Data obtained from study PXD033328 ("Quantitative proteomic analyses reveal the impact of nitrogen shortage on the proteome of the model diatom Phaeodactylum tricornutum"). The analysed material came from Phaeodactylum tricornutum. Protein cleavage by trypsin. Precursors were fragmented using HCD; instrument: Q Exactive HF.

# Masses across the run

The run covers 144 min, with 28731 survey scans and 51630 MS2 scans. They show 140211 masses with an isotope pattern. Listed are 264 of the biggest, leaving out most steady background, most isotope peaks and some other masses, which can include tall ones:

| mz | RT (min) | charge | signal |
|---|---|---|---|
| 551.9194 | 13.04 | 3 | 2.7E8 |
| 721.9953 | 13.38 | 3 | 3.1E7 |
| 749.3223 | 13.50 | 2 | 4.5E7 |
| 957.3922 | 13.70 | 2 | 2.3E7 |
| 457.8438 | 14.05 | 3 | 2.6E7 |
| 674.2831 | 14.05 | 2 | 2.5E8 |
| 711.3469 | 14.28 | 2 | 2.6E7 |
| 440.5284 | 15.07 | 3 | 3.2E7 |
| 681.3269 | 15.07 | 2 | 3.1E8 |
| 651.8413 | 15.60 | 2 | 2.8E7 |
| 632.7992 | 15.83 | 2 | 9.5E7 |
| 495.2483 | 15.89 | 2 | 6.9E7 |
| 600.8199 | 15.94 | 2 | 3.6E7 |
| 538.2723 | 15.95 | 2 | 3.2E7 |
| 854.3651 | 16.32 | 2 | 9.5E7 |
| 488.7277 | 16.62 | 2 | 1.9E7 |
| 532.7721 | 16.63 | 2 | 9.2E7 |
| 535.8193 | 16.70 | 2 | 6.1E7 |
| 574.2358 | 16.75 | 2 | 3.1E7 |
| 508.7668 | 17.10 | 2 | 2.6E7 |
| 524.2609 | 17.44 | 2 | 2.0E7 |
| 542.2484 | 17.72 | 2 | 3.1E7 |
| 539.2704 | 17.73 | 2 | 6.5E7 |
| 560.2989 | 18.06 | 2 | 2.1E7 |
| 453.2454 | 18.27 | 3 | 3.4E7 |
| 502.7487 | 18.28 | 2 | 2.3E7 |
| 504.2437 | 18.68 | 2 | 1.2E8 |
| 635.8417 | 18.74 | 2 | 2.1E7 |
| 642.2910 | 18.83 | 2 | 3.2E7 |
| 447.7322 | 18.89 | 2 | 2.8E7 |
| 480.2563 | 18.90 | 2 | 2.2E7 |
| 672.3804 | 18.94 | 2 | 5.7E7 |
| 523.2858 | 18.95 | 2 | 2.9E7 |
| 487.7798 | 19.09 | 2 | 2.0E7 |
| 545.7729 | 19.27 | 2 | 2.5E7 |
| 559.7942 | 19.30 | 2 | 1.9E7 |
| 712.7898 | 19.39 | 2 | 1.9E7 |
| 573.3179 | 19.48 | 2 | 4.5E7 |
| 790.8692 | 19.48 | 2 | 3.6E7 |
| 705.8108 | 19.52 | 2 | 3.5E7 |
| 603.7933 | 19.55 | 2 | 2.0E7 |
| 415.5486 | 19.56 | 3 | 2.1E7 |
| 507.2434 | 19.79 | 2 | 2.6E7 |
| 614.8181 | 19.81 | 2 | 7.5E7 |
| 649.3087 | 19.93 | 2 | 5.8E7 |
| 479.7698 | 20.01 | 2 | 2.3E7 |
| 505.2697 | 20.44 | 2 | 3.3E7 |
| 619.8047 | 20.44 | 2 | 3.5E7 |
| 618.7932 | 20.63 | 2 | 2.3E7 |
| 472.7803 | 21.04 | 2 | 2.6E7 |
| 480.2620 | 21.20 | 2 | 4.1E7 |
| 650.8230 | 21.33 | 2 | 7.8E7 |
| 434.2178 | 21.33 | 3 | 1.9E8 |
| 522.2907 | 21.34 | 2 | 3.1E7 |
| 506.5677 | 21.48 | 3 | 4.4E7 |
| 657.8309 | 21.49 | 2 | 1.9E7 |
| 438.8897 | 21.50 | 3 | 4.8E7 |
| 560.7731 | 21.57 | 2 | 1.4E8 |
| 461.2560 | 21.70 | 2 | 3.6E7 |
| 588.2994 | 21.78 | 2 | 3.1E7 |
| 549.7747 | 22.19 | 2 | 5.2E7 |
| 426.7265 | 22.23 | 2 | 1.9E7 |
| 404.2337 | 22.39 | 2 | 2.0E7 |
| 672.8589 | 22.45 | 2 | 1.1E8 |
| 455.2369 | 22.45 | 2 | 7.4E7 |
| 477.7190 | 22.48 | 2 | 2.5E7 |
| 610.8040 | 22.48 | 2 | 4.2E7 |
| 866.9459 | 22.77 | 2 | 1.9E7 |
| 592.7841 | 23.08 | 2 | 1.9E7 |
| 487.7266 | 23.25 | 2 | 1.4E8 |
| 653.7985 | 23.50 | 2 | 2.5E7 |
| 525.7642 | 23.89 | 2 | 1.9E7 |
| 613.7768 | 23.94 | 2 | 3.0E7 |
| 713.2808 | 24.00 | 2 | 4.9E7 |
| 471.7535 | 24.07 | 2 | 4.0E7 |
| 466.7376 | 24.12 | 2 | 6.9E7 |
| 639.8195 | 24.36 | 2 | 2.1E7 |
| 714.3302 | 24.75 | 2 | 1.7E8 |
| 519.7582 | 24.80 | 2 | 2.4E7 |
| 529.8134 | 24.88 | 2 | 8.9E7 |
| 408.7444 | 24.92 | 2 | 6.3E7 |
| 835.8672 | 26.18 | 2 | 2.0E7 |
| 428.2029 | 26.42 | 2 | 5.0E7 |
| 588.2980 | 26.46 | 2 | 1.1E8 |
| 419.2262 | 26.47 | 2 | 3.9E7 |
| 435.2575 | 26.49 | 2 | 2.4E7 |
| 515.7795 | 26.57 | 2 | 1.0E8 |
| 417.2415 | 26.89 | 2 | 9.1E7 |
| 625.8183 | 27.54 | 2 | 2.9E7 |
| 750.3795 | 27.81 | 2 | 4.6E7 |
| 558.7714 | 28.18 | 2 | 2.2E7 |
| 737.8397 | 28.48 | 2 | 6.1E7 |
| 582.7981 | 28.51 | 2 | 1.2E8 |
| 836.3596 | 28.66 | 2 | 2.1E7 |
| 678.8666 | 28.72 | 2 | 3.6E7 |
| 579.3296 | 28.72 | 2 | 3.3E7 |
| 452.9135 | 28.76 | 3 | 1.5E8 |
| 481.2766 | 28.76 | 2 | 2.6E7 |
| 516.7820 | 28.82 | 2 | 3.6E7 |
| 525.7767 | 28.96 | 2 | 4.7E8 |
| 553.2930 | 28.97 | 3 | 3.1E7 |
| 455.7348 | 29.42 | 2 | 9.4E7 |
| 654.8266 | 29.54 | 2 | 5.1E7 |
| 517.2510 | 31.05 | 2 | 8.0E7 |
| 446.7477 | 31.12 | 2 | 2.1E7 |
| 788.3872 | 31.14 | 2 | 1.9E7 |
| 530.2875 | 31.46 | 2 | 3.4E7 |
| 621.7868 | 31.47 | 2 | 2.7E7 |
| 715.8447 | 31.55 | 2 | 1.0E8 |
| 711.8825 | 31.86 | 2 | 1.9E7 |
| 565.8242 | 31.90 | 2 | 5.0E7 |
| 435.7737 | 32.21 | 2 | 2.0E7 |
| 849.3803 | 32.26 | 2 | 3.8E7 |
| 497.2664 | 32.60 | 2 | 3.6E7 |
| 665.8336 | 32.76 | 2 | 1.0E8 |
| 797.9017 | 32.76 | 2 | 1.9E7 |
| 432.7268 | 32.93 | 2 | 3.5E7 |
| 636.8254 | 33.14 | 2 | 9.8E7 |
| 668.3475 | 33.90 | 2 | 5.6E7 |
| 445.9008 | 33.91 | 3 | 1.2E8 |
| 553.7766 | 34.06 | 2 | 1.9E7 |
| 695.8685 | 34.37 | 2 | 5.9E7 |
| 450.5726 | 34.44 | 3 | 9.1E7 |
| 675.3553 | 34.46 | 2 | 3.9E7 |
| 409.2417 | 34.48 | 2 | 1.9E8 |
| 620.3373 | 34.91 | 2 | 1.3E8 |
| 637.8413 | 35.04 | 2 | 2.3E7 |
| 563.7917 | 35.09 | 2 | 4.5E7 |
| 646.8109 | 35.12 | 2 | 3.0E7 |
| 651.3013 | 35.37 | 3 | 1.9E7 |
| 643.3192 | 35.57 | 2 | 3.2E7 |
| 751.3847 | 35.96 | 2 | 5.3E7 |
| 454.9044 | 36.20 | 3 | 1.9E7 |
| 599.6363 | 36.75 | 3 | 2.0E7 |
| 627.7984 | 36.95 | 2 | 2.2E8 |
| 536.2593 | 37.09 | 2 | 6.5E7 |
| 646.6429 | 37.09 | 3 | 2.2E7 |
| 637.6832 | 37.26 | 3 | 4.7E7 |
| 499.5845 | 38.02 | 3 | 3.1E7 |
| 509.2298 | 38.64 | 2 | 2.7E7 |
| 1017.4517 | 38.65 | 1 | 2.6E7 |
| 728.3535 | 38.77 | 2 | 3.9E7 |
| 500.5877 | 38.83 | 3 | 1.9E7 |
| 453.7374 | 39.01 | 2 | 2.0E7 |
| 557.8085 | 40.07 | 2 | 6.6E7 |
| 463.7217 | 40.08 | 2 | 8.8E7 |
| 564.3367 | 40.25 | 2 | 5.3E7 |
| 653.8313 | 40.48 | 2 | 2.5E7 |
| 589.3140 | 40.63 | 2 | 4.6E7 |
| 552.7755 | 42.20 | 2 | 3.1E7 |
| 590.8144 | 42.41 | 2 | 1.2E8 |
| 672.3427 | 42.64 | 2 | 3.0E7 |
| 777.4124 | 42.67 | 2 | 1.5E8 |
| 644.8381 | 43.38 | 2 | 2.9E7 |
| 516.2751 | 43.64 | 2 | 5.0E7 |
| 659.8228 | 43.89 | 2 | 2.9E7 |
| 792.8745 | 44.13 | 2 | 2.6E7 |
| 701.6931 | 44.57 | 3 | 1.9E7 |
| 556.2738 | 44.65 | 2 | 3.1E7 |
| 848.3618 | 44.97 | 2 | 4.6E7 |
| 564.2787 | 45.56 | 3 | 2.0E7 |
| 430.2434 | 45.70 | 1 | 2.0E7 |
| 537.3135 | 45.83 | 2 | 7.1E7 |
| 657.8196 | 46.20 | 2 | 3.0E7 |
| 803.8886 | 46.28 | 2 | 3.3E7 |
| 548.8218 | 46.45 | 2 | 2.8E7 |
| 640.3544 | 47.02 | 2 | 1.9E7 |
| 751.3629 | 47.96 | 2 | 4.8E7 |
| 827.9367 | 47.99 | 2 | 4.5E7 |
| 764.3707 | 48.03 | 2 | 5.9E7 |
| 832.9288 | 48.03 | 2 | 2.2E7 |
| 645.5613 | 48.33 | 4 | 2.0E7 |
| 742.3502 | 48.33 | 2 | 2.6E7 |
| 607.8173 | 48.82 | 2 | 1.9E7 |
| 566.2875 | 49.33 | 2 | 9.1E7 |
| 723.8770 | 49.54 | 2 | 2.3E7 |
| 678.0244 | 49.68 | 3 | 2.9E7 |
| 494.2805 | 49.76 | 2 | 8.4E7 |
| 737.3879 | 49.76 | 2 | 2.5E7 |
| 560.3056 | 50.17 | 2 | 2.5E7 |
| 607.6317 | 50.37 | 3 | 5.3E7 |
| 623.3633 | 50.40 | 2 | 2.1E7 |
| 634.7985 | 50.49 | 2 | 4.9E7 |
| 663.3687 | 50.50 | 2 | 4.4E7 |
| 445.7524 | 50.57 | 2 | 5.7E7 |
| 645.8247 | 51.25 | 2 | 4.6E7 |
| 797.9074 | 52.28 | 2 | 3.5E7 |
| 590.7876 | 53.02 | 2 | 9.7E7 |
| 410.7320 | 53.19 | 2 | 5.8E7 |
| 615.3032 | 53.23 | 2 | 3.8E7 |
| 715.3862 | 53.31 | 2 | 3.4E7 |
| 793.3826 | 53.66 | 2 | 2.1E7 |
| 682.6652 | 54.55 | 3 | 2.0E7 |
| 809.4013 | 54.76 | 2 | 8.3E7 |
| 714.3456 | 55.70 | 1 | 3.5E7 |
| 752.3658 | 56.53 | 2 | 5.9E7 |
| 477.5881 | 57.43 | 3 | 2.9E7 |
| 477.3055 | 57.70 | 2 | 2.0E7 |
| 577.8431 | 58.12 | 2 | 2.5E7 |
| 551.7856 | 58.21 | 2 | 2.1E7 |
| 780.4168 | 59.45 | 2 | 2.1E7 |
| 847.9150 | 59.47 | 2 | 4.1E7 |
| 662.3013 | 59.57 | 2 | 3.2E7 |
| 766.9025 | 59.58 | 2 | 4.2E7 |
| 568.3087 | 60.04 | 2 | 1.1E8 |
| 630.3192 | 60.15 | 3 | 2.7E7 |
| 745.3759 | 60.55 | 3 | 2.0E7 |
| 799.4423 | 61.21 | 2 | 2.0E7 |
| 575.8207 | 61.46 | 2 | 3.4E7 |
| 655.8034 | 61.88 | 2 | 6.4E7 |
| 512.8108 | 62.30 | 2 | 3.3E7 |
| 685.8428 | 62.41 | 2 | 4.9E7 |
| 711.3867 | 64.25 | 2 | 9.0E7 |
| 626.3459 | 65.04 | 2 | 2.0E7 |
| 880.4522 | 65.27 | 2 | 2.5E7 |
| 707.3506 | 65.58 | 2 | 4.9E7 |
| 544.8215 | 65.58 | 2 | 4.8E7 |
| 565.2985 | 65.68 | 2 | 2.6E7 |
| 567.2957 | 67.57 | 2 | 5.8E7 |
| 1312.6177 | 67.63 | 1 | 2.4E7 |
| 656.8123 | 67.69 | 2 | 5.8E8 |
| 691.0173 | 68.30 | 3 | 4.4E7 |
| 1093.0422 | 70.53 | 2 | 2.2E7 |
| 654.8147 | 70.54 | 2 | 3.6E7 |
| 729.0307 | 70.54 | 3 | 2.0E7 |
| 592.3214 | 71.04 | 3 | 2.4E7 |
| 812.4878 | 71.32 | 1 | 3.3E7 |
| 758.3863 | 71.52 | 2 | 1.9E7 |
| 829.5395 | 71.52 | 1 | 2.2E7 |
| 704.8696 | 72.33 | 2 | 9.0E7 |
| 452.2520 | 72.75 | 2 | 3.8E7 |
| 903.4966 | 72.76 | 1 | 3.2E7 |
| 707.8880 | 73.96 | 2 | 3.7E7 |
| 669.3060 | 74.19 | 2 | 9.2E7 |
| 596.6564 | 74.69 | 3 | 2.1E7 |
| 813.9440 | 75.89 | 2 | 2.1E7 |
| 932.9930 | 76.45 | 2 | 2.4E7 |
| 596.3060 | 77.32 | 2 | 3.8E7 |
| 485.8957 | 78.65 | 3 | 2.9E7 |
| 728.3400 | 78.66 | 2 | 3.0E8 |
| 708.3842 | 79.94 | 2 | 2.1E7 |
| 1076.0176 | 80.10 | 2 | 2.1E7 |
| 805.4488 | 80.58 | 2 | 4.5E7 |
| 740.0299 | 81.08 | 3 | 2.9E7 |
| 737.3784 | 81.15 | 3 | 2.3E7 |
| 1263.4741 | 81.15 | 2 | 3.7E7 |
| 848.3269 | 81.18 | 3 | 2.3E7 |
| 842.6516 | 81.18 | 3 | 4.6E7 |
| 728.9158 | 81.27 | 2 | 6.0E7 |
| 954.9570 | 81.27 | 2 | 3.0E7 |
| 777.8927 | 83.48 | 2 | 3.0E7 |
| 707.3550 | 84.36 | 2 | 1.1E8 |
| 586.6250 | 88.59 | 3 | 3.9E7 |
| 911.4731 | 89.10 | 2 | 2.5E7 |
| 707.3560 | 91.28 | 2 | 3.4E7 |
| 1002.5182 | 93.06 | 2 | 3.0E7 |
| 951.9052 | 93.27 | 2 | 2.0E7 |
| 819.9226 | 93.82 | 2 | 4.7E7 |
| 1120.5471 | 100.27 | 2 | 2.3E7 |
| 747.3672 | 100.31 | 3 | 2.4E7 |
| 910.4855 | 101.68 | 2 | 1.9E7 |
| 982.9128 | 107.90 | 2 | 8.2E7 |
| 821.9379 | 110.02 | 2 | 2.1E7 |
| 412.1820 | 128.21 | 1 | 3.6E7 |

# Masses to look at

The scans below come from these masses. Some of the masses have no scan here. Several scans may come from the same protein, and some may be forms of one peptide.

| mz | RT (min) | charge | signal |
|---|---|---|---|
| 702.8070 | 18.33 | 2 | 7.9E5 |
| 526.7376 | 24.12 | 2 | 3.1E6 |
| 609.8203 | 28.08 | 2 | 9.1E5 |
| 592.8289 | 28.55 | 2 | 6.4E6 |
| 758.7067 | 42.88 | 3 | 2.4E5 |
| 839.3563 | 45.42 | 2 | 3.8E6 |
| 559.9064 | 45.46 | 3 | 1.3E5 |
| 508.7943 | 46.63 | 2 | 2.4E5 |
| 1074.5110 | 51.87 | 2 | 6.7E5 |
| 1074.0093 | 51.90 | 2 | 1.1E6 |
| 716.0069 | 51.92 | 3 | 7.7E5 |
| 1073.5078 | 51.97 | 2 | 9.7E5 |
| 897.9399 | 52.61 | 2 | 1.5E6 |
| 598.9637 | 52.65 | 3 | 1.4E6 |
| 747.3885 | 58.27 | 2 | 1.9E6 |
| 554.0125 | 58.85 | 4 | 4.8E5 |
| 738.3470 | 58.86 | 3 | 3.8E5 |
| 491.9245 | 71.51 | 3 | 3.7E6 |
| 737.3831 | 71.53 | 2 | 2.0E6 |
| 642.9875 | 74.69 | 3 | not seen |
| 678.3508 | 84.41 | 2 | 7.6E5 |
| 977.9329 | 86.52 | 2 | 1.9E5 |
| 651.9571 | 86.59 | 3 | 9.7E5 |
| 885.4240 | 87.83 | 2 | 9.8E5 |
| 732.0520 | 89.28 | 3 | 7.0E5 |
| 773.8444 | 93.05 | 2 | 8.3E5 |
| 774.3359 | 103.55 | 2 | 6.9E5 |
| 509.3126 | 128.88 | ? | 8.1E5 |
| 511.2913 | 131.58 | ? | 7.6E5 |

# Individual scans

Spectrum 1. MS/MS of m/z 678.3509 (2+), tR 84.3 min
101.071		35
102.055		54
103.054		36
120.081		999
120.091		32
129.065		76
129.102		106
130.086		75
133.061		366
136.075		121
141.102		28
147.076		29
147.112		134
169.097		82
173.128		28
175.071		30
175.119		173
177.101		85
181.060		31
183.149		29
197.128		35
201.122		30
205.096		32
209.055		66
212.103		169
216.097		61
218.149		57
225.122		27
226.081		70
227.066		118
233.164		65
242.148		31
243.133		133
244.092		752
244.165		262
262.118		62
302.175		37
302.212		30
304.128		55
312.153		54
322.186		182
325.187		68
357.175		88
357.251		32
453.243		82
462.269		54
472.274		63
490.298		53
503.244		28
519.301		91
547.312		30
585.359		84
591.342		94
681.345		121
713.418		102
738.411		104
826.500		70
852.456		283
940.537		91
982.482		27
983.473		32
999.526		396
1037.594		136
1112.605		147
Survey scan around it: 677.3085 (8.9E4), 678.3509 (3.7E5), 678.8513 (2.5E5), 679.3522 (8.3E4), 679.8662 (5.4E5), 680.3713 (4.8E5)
Ions assigned: 175.119 -> y1, 490.298 -> y4, 591.342 -> y5, 738.411 -> y6, 852.456 -> y7, 999.526 -> y8, 1112.605 -> y9, 244.092 -> b2, 357.175 -> b3, 226.081 -> b2-H2O, 227.066 -> b2-NH3, 216.097 -> a2, 242.148 -> QI internal, 262.118 -> FN internal, 101.071 -> imm(Q), 120.081 -> imm(F)
Best hit: DQIFNFTTTLR, 0.99

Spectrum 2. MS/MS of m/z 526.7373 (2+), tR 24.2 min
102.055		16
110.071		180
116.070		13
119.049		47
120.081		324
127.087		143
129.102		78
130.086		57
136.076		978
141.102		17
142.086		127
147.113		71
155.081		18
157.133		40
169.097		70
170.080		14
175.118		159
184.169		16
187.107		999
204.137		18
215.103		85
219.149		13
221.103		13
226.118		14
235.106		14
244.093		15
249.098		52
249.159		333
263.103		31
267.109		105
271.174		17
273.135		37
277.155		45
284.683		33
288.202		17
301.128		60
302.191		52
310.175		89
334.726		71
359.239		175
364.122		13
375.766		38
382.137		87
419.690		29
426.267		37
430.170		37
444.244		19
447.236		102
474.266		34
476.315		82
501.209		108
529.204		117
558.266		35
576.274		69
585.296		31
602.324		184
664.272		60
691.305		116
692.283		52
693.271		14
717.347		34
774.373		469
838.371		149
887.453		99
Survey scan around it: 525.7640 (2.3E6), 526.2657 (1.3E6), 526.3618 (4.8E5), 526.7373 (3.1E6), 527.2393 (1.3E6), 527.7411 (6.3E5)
Ions assigned: 147.113 -> y1, 310.175 -> y2, 447.236 -> y3, 576.274 -> y4, 691.305 -> y5, 838.371 -> y6, 419.690 -> y6++, 215.103 -> b2, 129.102 -> y1-H2O, 130.086 -> y1-NH3, 558.266 -> y4-H2O, 187.107 -> a2, 235.106 -> FD-CO internal, 249.098 -> EH-H2O internal, 263.103 -> FD internal, 267.109 -> EH internal, 273.135 -> HY-CO internal, 301.128 -> HY internal, 364.122 -> DEH-H2O internal, 382.137 -> DEH internal, 430.170 -> EHY internal, 529.204 -> FDEH internal, 102.055 -> imm(E), 110.071 -> imm(H), 120.081 -> imm(F), 136.076 -> imm(Y)
Best hit: DVFDEHYK, 0.99
Probable co-eluting peptide: YLGDQDAIR/2 at m/z 525.76, with 175.118 -> y1, 277.155 -> b2, 288.202 -> y2, 359.239 -> y3, 474.266 -> y4, 602.324 -> y5, 717.347 -> y6, 774.373 -> y7, 887.453 -> y8

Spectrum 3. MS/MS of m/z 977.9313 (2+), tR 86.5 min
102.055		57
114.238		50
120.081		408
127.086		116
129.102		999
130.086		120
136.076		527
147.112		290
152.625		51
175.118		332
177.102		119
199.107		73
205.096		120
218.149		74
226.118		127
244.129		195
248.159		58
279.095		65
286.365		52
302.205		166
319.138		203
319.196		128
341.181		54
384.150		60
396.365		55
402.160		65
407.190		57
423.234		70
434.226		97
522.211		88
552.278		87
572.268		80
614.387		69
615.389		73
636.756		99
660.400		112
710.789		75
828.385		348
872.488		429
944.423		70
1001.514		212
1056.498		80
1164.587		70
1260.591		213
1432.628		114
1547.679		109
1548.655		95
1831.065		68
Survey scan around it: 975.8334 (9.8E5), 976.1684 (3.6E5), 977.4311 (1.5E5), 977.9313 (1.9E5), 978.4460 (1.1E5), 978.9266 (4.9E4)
Ions assigned: 175.118 -> y1, 423.234 -> y3, 552.278 -> y4, 828.385 -> y6, 1056.498 -> y8, 1260.591 -> y10, 1432.628 -> y12, 1547.679 -> y13, 279.095 -> b2, 407.190 -> b3, 522.211 -> b4, 102.055 -> imm(E), 120.081 -> imm(F), 136.076 -> imm(Y)
Best hit: YDKN[+0.9840]GDGFIDFEEFTR isolated at M+1, 0.90

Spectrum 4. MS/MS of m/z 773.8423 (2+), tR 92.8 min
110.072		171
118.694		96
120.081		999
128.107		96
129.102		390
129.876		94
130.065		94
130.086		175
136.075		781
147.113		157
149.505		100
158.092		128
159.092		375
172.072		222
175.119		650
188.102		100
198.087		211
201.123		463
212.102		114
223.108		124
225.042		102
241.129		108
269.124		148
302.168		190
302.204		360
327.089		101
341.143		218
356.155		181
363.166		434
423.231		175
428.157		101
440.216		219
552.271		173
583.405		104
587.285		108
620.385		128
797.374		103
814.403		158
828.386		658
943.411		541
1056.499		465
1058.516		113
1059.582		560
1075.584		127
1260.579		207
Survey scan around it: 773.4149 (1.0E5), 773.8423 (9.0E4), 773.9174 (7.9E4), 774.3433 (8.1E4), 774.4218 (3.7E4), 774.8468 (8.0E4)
Ions assigned: 175.119 -> y1, 423.231 -> y3, 552.271 -> y4, 828.386 -> y6, 943.411 -> y7, 1056.499 -> y8, 1260.579 -> y10, 172.072 -> b2, 158.092 -> y1-NH3, 327.089 -> b4-NH3, 120.081 -> imm(F)
Best hit: NGDGFIDFEEFTR, 0.99

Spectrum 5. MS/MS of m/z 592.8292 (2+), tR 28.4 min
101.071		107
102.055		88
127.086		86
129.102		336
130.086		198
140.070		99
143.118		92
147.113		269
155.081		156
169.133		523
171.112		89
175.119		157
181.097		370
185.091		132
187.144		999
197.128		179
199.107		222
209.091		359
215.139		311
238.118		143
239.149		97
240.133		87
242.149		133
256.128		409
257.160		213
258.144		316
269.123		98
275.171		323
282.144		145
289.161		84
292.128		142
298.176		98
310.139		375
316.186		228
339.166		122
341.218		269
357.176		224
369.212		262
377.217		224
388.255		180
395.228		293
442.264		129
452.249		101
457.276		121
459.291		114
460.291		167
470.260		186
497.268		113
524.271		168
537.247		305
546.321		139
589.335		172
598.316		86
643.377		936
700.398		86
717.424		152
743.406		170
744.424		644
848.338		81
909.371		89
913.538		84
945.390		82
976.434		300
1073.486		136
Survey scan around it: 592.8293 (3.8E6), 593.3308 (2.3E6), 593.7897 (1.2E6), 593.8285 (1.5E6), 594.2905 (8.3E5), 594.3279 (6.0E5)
Ions assigned: 147.113 -> y1, 275.171 -> y2, 388.255 -> y3, 459.291 -> y4, 546.321 -> y5, 643.377 -> y6, 744.424 -> y7, 129.102 -> y1-H2O, 130.086 -> y1-NH3, 257.160 -> y2-H2O, 258.144 -> y2-NH3, 442.264 -> y4-NH3, 209.091 -> b2-H2O, 310.139 -> b3-H2O, 524.271 -> b5-H2O, 102.055 -> a1, 199.107 -> a2, 238.118 -> PSA-H2O internal, 256.128 -> PSA internal, 298.176 -> TIT-H2O internal, 316.186 -> TIT internal, 357.176 -> TPSA internal, 369.212 -> PSAI internal, 497.268 -> PSAIQ internal, 101.071 -> imm(Q)
Best hit: EPTITPSAIQK, 0.99

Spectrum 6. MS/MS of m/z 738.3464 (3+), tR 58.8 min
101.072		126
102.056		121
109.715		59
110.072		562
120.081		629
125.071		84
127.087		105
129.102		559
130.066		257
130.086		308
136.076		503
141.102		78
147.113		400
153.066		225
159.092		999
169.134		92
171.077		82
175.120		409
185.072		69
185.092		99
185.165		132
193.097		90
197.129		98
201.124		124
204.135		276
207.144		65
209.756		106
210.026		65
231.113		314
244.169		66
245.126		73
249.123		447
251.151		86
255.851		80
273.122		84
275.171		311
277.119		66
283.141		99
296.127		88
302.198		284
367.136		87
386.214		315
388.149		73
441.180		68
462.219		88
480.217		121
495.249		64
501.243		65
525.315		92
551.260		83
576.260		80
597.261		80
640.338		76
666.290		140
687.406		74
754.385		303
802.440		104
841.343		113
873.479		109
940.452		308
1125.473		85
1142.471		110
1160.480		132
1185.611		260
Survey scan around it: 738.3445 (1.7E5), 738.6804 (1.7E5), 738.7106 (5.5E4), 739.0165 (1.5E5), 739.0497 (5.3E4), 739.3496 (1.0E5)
Ions assigned: 147.113 -> y1, 204.135 -> y2, 275.171 -> y3, 525.315 -> y5, 640.338 -> y6, 754.385 -> y7, 940.452 -> y8, 277.119 -> b2, 1160.480 -> b11, 129.102 -> y1-H2O, 130.086 -> y1-NH3, 462.219 -> y8-NH3++, 388.149 -> b3-H2O, 841.343 -> b8-H2O, 1142.471 -> b11-H2O, 102.056 -> a1, 249.123 -> a2, 201.124 -> TV internal, 251.151 -> HL internal, 367.136 -> NDH internal, 480.217 -> NDHL internal, 110.072 -> imm(H), 120.081 -> imm(F), 159.092 -> imm(W)
Best hit: EFEASHGTVSDLWNDHLAGK, 0.90

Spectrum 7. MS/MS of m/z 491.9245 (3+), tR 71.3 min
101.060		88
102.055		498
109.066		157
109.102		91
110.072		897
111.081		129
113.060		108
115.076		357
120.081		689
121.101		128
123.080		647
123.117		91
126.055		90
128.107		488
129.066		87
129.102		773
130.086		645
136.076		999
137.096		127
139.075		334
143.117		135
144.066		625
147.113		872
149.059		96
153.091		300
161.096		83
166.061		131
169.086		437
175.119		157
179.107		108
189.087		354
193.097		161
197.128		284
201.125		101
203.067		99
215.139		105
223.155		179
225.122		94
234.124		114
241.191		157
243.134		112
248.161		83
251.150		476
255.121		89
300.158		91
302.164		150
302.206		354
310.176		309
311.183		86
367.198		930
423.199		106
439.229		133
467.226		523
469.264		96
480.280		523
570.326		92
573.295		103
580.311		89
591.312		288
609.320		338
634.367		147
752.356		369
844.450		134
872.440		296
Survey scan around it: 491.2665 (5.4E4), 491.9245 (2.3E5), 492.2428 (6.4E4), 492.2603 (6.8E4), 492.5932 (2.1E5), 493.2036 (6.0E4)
Ions assigned: 147.113 -> y1, 310.176 -> y2, 367.198 -> y3, 480.280 -> y4, 609.320 -> y5, 467.226 -> b4, 580.311 -> b5, 752.356 -> b7, 129.102 -> y1-H2O, 130.086 -> y1-NH3, 591.312 -> y5-H2O, 189.087 -> a2, 439.229 -> a4, 300.158 -> GIE internal, 423.199 -> HIDG internal, 102.055 -> imm(E), 110.072 -> imm(H), 136.076 -> imm(Y)
Best hit: DTIHIDGIELGYK, 0.99

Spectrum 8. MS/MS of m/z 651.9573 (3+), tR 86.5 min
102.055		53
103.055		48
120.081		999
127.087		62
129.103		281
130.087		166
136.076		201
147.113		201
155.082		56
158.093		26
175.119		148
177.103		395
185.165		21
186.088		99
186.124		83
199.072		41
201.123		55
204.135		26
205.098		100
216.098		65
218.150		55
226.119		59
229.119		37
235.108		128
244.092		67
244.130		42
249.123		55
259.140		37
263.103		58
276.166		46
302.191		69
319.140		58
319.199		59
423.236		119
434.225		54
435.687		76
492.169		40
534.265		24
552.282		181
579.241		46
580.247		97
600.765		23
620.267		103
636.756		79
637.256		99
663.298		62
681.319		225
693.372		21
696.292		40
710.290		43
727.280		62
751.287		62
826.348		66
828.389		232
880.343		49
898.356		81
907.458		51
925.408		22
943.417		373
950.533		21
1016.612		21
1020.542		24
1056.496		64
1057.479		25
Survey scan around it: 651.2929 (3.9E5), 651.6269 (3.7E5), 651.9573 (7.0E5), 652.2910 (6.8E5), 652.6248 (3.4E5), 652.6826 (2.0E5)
Against scan 4, the neutral mass is about 407.18 Da heavier. Recurring here: scan 4's y1, y3, y4, y6, y7 and y8. Moved by the same mass: scan 4's b2 to 579.241 (b5 here).
Ions assigned: 175.119 -> y1, 276.166 -> y2, 423.236 -> y3, 552.282 -> y4, 681.319 -> y5, 828.389 -> y6, 943.417 -> y7, 1056.496 -> y8, 579.241 -> b5, 751.287 -> b7, 898.356 -> b8, 158.093 -> y1-NH3, 259.140 -> y2-NH3, 534.265 -> y4-H2O, 925.408 -> y7-H2O, 880.343 -> b8-H2O, 177.103 -> GF-CO internal, 201.123 -> ID-CO internal, 205.098 -> GF internal, 229.119 -> ID internal, 235.108 -> DF-CO internal, 244.130 -> DK internal, 249.123 -> FT internal, 263.103 -> DF internal, 102.055 -> imm(E), 120.081 -> imm(F), 136.076 -> imm(Y)
Best hit: YDKN[+0.9840]GDGFIDFEEFTR, 0.90

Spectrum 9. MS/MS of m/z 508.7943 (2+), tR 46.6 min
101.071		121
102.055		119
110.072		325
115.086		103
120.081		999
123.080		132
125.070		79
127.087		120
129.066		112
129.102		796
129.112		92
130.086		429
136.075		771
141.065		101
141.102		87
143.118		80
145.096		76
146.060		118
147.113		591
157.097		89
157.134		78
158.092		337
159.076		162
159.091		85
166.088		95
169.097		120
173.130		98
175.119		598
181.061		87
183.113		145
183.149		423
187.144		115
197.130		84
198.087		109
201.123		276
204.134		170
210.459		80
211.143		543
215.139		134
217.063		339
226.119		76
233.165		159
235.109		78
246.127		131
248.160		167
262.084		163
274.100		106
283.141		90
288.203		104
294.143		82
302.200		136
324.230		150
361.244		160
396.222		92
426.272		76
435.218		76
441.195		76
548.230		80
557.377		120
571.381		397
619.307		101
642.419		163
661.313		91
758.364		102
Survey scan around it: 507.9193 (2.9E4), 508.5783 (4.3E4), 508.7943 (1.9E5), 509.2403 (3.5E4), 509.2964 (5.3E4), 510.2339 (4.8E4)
Ions assigned: 147.113 -> y1, 248.160 -> y2, 361.244 -> y3, 571.381 -> y5, 642.419 -> y6, 262.084 -> b2, 129.102 -> y1-H2O, 130.086 -> y1-NH3, 426.272 -> y8-H2O++, 198.087 -> b2-CH4SO
Best hit: M[+15.9949]NLAPLLTK, 0.99

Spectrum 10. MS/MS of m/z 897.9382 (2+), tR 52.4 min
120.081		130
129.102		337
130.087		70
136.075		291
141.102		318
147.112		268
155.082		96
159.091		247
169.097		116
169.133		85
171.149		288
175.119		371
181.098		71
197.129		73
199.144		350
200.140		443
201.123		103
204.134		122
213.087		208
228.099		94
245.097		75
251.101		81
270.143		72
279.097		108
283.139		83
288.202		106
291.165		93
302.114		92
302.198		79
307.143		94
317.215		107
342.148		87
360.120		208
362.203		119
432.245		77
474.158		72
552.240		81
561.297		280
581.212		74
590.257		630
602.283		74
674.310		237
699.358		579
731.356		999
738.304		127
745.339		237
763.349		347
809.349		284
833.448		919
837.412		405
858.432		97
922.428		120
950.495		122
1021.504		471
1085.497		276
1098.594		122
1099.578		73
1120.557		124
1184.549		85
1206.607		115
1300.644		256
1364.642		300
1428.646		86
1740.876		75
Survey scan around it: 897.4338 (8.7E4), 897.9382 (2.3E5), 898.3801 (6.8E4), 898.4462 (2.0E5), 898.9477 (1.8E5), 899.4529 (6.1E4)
Ions assigned: 175.119 -> y1, 552.240 -> y4, 738.304 -> y6, 809.349 -> y7, 922.428 -> y8, 1085.497 -> y9, 1184.549 -> y10, 1428.646 -> y12, 763.349 -> y13++, 199.144 -> b2, 674.310 -> y6-CH4SO, 858.432 -> y8-CH4SO, 1120.557 -> y10-CH4SO, 1364.642 -> y12-CH4SO, 731.356 -> y13-CH4SO++, 171.149 -> a2, 342.148 -> PPM[+15.9949] internal, 136.075 -> imm(Y)
Best hit: VVAPPM[+15.9949]VYIAGEEM[+15.9949]TR, 0.99

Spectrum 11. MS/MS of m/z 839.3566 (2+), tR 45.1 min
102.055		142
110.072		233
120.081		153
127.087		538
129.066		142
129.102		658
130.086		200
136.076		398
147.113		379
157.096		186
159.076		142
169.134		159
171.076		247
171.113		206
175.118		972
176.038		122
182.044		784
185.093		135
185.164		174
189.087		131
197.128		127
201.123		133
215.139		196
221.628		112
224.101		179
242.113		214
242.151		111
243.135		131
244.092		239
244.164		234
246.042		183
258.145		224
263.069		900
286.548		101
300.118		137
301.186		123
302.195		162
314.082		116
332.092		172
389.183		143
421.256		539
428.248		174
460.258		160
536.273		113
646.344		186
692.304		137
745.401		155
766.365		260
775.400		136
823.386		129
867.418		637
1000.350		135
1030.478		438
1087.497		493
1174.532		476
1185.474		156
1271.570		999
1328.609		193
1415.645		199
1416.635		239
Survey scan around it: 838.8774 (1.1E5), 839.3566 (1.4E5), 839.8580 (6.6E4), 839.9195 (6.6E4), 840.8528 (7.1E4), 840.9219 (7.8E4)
Ions assigned: 175.118 -> y1, 421.256 -> y3, 536.273 -> y4, 766.365 -> y6, 867.418 -> y7, 1030.478 -> y8, 1087.497 -> y9, 1174.532 -> y10, 1271.570 -> y11, 1328.609 -> y12, 1415.645 -> y13, 263.069 -> b2, 332.092 -> b3-H2O, 157.096 -> PS-CO internal, 185.093 -> PS internal, 224.101 -> SGP-H2O internal, 242.113 -> SGP internal, 102.055 -> imm(E), 120.081 -> imm(F), 136.076 -> imm(Y)
Best hit: DM[+15.9949]SGPSGYTTEDFVR, 0.99

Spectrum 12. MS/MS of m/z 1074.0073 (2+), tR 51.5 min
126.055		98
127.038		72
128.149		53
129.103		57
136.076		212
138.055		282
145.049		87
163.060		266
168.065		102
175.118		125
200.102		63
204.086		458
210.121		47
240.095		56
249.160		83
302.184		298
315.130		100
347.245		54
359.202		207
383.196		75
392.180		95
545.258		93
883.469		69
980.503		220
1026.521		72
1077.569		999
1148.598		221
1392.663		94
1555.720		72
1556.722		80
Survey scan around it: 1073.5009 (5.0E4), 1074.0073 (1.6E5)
Ions assigned: 175.118 -> y1, 359.202 -> y3, 545.258 -> y5, 883.469 -> y8, 980.503 -> y9, 1077.569 -> y10, 1148.598 -> y11, 1392.663 -> y13, 1555.720 -> y14, 392.180 -> b3, 249.160 -> a2, 200.102 -> AQ internal, 315.130 -> DAQ internal, 136.076 -> imm(Y), 1556.722 -> y14 iso1
Best hit: YLDAQYDEAPPPQLGEPSR isolated at M+1, 0.98

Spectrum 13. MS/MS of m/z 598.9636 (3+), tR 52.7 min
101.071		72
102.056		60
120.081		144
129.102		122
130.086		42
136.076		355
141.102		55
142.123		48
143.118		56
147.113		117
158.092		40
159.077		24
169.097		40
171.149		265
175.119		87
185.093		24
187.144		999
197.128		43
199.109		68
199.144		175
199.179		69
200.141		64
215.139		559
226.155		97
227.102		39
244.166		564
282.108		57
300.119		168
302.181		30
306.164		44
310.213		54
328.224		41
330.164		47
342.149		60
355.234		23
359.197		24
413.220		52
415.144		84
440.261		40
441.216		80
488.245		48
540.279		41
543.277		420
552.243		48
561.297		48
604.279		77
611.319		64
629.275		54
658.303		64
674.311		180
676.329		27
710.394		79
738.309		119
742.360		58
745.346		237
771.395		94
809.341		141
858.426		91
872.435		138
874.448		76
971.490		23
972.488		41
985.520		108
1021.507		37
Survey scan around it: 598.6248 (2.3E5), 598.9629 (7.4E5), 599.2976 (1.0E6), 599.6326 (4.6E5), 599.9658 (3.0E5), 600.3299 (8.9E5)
The same neutral mass as scan 10, at another charge and at about the same time. The peaks in common include that scan's b2, y1, y4, y6 and y7.
Ions assigned: 175.119 -> y1, 552.243 -> y4, 738.309 -> y6, 809.341 -> y7, 199.144 -> b2, 611.319 -> b6, 710.394 -> b7, 158.092 -> y1-NH3, 488.245 -> y4-CH4SO, 674.311 -> y6-CH4SO, 745.346 -> y7-CH4SO, 858.426 -> y8-CH4SO, 171.149 -> a2, 102.056 -> imm(E), 136.076 -> imm(Y)
Best hit: VVAPPM[+15.9949]VYIAGEEM[+15.9949]TR, 0.90

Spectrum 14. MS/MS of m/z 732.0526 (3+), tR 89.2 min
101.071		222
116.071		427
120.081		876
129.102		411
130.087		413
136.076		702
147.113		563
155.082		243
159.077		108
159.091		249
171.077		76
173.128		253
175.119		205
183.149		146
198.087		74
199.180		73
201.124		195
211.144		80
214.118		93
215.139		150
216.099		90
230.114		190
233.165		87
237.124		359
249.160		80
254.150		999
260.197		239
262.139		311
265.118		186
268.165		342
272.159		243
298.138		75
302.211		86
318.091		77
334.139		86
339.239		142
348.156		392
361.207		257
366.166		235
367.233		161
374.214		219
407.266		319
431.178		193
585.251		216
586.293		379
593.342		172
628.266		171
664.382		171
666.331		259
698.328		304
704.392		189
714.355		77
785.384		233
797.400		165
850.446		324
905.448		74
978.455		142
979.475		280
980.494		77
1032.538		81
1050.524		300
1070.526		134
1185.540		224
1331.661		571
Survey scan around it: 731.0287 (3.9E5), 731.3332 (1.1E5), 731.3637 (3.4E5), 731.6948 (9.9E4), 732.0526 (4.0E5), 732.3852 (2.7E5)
Ions assigned: 147.113 -> y1, 262.139 -> y2, 361.207 -> y3, 704.392 -> y6, 1032.538 -> y9, 1331.661 -> y12, 666.331 -> y12++, 905.448 -> y16++, 159.077 -> b2, 272.159 -> b3, 129.102 -> y1-H2O, 130.087 -> y1-NH3, 714.355 -> y13-NH3++, 254.150 -> b3-H2O, 367.233 -> b4-H2O, 785.384 -> b15-H2O++, 348.156 -> TTY-H2O internal, 366.166 -> TTY internal, 628.266 -> PSDGRD internal, 120.081 -> imm(F), 136.076 -> imm(Y)
Best hit: GTLLTTYLPSDGRDPFVVDK, 0.90

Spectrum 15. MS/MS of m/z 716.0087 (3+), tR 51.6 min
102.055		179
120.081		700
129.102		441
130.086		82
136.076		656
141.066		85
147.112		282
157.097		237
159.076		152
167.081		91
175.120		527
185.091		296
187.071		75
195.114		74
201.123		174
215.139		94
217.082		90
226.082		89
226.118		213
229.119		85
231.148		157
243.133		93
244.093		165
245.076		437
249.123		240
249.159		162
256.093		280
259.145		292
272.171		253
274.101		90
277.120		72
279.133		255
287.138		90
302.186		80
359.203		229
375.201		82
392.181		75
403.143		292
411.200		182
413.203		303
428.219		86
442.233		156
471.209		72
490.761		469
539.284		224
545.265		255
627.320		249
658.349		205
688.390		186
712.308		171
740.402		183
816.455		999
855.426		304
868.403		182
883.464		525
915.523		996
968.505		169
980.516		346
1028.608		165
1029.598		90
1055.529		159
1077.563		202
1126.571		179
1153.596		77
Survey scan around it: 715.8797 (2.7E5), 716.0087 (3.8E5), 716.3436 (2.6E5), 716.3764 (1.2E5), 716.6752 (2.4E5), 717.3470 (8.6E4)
Ions assigned: 175.120 -> y1, 359.203 -> y3, 545.265 -> y5, 658.349 -> y6, 883.464 -> y8, 442.233 -> y8++, 980.516 -> y9, 490.761 -> y9++, 1077.563 -> y10, 539.284 -> y10++, 392.181 -> b3, 259.145 -> b2-H2O, 249.159 -> a2, 102.055 -> imm(E), 136.076 -> imm(Y)
Best hit: YLDAQYDEAPPPQLGEPSR, 0.90

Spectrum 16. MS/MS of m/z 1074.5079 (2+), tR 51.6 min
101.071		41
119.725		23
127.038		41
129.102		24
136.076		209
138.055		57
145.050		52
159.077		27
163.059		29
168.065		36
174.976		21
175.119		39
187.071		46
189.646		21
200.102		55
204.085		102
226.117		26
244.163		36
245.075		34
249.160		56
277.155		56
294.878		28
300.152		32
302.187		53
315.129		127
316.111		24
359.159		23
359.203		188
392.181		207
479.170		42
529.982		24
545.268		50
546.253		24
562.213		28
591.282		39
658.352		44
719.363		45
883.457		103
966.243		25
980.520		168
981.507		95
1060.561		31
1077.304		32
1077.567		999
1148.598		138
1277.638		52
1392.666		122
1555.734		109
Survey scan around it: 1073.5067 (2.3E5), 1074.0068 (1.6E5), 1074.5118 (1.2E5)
Ions assigned: 175.119 -> y1, 359.203 -> y3, 545.268 -> y5, 658.352 -> y6, 883.457 -> y8, 980.520 -> y9, 1077.567 -> y10, 1148.598 -> y11, 1277.638 -> y12, 1392.666 -> y13, 1555.734 -> y14, 277.155 -> b2, 392.181 -> b3, 591.282 -> b5, 249.160 -> a2, 159.077 -> DA-CO internal, 187.071 -> DA internal, 200.102 -> AQ internal, 226.117 -> PQ internal, 245.075 -> DE internal, 315.129 -> DAQ internal, 316.111 -> DEA internal, 101.071 -> imm(Q), 136.076 -> imm(Y)
Best hit: YLDAQYDEAPPPQLGEPSR isolated at M+2, 0.99

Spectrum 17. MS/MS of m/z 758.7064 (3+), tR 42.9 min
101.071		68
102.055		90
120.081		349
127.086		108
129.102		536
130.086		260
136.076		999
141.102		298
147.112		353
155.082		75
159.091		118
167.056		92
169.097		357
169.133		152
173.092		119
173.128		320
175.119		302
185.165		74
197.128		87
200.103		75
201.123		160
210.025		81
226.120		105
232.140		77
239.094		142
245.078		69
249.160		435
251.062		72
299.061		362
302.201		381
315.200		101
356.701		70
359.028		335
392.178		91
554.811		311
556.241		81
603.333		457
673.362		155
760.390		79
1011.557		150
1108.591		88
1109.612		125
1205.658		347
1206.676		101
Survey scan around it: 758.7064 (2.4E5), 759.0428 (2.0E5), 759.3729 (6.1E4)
Against scan 15, the neutral mass is about 128.09 Da heavier. Recurring here: that scan's b3. Moved by the same mass, divided by the ion's charge: that scan's y5 to 673.362 (y6 here), y8 to 1011.557 (y9 here), y9++ to 554.811 (y10++ here), y10 to 1205.658 (y11 here), y10++ to 603.333 (y11++ here).
Ions assigned: 147.112 -> y1, 673.362 -> y6, 1011.557 -> y9, 554.811 -> y10++, 1205.658 -> y11, 603.333 -> y11++, 392.178 -> b3, 129.102 -> y1-H2O, 130.086 -> y1-NH3, 249.160 -> a2, 101.071 -> imm(Q), 102.055 -> imm(E), 136.076 -> imm(Y)
Best hit: YLDAQYDEAPPPQLGEPSRK, 0.90

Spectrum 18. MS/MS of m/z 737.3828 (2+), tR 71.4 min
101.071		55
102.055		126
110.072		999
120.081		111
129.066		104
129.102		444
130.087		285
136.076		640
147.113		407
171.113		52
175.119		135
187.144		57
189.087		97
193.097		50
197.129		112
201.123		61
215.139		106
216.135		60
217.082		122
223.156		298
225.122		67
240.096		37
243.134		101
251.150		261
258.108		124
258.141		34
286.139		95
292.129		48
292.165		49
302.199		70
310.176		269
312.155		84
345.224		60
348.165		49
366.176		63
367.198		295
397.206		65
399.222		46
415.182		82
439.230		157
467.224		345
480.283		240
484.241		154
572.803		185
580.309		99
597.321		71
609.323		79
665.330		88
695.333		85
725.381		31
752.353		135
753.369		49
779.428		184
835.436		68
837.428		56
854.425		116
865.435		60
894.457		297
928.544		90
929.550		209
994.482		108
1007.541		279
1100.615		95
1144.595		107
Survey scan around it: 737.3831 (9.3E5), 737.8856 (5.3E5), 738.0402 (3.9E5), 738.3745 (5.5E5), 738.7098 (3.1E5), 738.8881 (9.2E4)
Same neutral mass as scan 7, at another charge and at about the same time. Shared peaks include that scan's b4, b5, b7, y1, y2, y3, y4 and y5.
Ions assigned: 147.113 -> y1, 310.176 -> y2, 367.198 -> y3, 480.283 -> y4, 609.323 -> y5, 779.428 -> y7, 894.457 -> y8, 1007.541 -> y9, 1144.595 -> y10, 572.803 -> y10++, 217.082 -> b2, 467.224 -> b4, 580.309 -> b5, 695.333 -> b6, 752.353 -> b7, 865.435 -> b8, 994.482 -> b9, 129.102 -> y1-H2O, 130.087 -> y1-NH3, 292.165 -> y2-H2O, 312.155 -> b3-H2O, 189.087 -> a2, 439.230 -> a4, 171.113 -> GI internal, 187.144 -> TI-CO internal, 197.129 -> TI-H2O internal, 215.139 -> TI internal, 223.156 -> IH-CO internal, 225.122 -> IE-H2O internal, 243.134 -> IE internal, 251.150 -> IH internal, 286.139 -> IDG internal, 366.176 -> HID internal, 399.222 -> IDGI internal, 415.182 -> DGIE internal, 102.055 -> imm(E), 110.072 -> imm(H), 136.076 -> imm(Y)
Best hit: DTIHIDGIELGYK, 0.99

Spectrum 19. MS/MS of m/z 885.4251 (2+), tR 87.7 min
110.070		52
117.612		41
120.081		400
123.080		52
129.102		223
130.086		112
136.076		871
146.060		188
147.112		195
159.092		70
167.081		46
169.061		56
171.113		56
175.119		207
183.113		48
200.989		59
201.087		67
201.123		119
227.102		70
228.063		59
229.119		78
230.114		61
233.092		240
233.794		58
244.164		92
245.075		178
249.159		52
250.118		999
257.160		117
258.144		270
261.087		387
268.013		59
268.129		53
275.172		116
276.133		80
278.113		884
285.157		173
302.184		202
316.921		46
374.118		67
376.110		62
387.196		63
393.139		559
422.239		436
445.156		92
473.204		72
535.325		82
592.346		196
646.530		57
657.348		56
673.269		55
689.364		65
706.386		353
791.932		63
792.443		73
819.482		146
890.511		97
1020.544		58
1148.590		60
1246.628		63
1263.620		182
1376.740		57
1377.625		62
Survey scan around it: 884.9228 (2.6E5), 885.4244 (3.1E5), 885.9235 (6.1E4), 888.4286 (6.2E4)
Ions assigned: 147.112 -> y1, 275.172 -> y2, 422.239 -> y3, 535.325 -> y4, 592.346 -> y5, 706.386 -> y6, 819.482 -> y7, 890.511 -> y8, 1148.590 -> y10, 1263.620 -> y11, 278.113 -> b2, 393.139 -> b3, 129.102 -> y1-H2O, 130.086 -> y1-NH3, 257.160 -> y2-H2O, 258.144 -> y2-NH3, 689.364 -> y6-NH3, 261.087 -> b2-NH3, 376.110 -> b3-NH3, 250.118 -> a2, 171.113 -> GL internal, 201.087 -> EA internal, 201.123 -> DI-CO internal, 229.119 -> DI internal, 245.075 -> DE internal, 276.133 -> FQ internal, 285.157 -> ING internal, 374.118 -> DEE internal, 445.156 -> DEEA internal, 120.081 -> imm(F), 136.076 -> imm(Y)
Best hit: NYDIDEEAINGLFQK isolated at M+1, 0.99

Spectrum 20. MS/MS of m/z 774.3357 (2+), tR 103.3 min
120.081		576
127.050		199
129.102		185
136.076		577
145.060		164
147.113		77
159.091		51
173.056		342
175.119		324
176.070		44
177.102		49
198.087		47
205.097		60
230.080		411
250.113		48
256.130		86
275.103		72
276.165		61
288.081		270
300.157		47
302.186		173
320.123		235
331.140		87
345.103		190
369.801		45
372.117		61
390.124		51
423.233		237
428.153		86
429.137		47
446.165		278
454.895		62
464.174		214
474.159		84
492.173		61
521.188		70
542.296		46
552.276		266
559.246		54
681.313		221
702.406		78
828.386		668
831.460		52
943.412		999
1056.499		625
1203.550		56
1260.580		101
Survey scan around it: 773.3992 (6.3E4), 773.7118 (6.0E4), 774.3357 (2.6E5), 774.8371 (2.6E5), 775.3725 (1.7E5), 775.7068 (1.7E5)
Relative to scan 4, this peptide measures about 0.99 Da heavier. Shared peaks include that scan's y1, y3, y4, y6, y7, y8 and y10. Moved by the same mass: that scan's b2 to 173.056.
Ions assigned: 175.119 -> y1, 276.165 -> y2, 423.233 -> y3, 552.276 -> y4, 681.313 -> y5, 828.386 -> y6, 943.412 -> y7, 1056.499 -> y8, 1203.550 -> y9, 1260.580 -> y10, 173.056 -> b2, 288.081 -> b3, 345.103 -> b4, 492.173 -> b5, 474.159 -> b5-H2O, 145.060 -> a2, 464.174 -> a5, 177.102 -> GF-CO internal, 205.097 -> GF internal, 320.123 -> DGF internal, 521.188 -> DFEE internal, 120.081 -> imm(F)
Best hit: N[+0.9840]GDGFIDFEEFTR, 0.98

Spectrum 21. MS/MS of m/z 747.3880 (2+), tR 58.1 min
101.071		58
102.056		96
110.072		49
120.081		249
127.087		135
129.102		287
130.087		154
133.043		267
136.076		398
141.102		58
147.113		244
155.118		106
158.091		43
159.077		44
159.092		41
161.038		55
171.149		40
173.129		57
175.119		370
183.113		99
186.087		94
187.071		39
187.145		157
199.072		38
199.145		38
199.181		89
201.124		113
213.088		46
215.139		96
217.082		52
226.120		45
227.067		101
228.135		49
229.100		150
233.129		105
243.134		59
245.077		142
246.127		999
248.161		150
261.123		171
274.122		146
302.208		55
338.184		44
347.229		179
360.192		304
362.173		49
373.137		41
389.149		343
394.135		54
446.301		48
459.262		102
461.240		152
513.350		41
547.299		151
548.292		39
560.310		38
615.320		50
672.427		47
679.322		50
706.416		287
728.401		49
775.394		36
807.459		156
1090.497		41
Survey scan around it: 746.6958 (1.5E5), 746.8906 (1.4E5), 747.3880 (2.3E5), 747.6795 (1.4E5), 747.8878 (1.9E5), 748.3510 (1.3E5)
Ions assigned: 147.113 -> y1, 248.161 -> y2, 347.229 -> y3, 446.301 -> y4, 706.416 -> y6, 807.459 -> y7, 274.122 -> b2, 389.149 -> b3, 129.102 -> y1-H2O, 130.087 -> y1-NH3, 133.043 -> a1, 246.127 -> a2, 158.091 -> AN-CO internal, 159.077 -> DA-CO internal, 171.149 -> VV-CO internal, 173.129 -> VT-CO internal, 183.113 -> VT-H2O internal, 186.087 -> AN internal, 187.071 -> DA internal, 187.145 -> IT-CO internal, 199.145 -> VV internal, 201.124 -> VT internal, 215.139 -> IT internal, 228.135 -> NI internal, 233.129 -> PY-CO internal, 261.123 -> PY internal, 360.192 -> PYV internal, 362.173 -> TPY internal, 459.262 -> PYVV internal, 461.240 -> TPYV internal, 560.310 -> PYVVT internal, 136.076 -> imm(Y)
Best hit: C[+57.0215]LDANITPYVVTK, 0.99

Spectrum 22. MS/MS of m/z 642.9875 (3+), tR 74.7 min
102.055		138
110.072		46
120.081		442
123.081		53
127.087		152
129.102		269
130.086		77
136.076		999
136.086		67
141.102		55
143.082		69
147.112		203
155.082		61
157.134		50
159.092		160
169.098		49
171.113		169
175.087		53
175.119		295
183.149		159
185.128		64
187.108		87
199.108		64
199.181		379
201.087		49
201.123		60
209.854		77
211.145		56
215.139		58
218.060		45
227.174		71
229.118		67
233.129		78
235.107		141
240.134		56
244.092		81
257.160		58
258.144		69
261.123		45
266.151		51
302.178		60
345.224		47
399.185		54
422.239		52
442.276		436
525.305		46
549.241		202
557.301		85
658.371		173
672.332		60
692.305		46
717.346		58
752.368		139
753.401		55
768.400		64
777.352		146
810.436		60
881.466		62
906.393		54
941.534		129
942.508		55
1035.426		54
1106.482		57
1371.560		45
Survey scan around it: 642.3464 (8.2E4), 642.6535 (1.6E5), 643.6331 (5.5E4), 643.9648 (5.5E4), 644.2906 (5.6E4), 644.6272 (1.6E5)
Ions assigned: 147.112 -> y1, 422.239 -> y3, 549.241 -> b4, 777.352 -> b6, 906.393 -> b7, 1106.482 -> b9, 129.102 -> y1-H2O, 130.086 -> y1-NH3, 257.160 -> y2-H2O, 258.144 -> y2-NH3, 102.055 -> imm(E), 120.081 -> imm(F), 136.076 -> imm(Y)
Best hit: RNYDIDEEAINGLFQK isolated at M+2, 0.85 / other, 0.15

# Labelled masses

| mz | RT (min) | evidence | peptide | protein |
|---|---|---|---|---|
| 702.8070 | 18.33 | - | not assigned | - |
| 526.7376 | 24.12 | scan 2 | DVFDEHYK | IDH1 |
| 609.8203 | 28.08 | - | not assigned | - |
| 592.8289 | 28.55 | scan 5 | EPTITPSAIQK | IDH1 |
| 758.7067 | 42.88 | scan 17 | YLDAQYDEAPPPQLGEPSRK | IDH1 |
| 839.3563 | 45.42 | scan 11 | DM[+15.9949]SGPSGYTTEDFVR | IDH1 |
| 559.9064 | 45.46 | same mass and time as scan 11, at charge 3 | DM[+15.9949]SGPSGYTTEDFVR | IDH1 |
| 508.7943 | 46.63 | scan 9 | M[+15.9949]NLAPLLTK | IDH1 |
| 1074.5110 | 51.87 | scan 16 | YLDAQYDEAPPPQLGEPSR isolated at M+2 | IDH1 |
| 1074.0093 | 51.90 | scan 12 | YLDAQYDEAPPPQLGEPSR isolated at M+1 | IDH1 |
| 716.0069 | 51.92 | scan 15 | YLDAQYDEAPPPQLGEPSR | IDH1 |
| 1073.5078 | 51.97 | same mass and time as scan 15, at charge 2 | YLDAQYDEAPPPQLGEPSR | IDH1 |
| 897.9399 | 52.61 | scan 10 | VVAPPM[+15.9949]VYIAGEEM[+15.9949]TR | IDH1 |
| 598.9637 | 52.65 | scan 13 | VVAPPM[+15.9949]VYIAGEEM[+15.9949]TR | IDH1 |
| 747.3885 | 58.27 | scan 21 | C[+57.0215]LDANITPYVVTK | IDH1 |
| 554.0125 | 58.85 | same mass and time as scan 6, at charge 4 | EFEASHGTVSDLWNDHLAGK | IDH1 |
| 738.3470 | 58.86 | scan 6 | EFEASHGTVSDLWNDHLAGK | IDH1 |
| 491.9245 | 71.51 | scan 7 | DTIHIDGIELGYK | IDH1 |
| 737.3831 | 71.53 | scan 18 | DTIHIDGIELGYK | IDH1 |
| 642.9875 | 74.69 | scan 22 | RNYDIDEEAINGLFQK isolated at M+2 | IDH1 |
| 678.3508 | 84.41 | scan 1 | DQIFNFTTTLR | IDH1 |
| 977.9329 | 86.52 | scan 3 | YDKN[+0.9840]GDGFIDFEEFTR isolated at M+1 | IDH1 |
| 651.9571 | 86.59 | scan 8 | YDKN[+0.9840]GDGFIDFEEFTR | IDH1 |
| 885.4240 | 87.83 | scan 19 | NYDIDEEAINGLFQK isolated at M+1 | IDH1 |
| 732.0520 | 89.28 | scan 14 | GTLLTTYLPSDGRDPFVVDK | IDH1 |
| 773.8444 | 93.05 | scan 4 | NGDGFIDFEEFTR | IDH1 |
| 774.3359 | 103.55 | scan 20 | N[+0.9840]GDGFIDFEEFTR | IDH1 |
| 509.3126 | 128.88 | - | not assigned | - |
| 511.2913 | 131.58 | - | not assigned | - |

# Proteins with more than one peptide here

- Scans 1, 2, 3, 4, 5, 6, 7, 8, 9, 10, 11, 12, 13, 14, 15, 16, 17, 18, 19, 20, 21 and 22: 16 peptides of Isocitrate dehydrogenase [NAD(+)] 1, mitochondrial (IDH1, B7G620). These scans cover residues 61-76, 130-140, 168-180, 204-223, 254-266, 282-289, 367-386, 425-435, 450-464, 473-492, 495-526 and 531-539 of its 548 residues.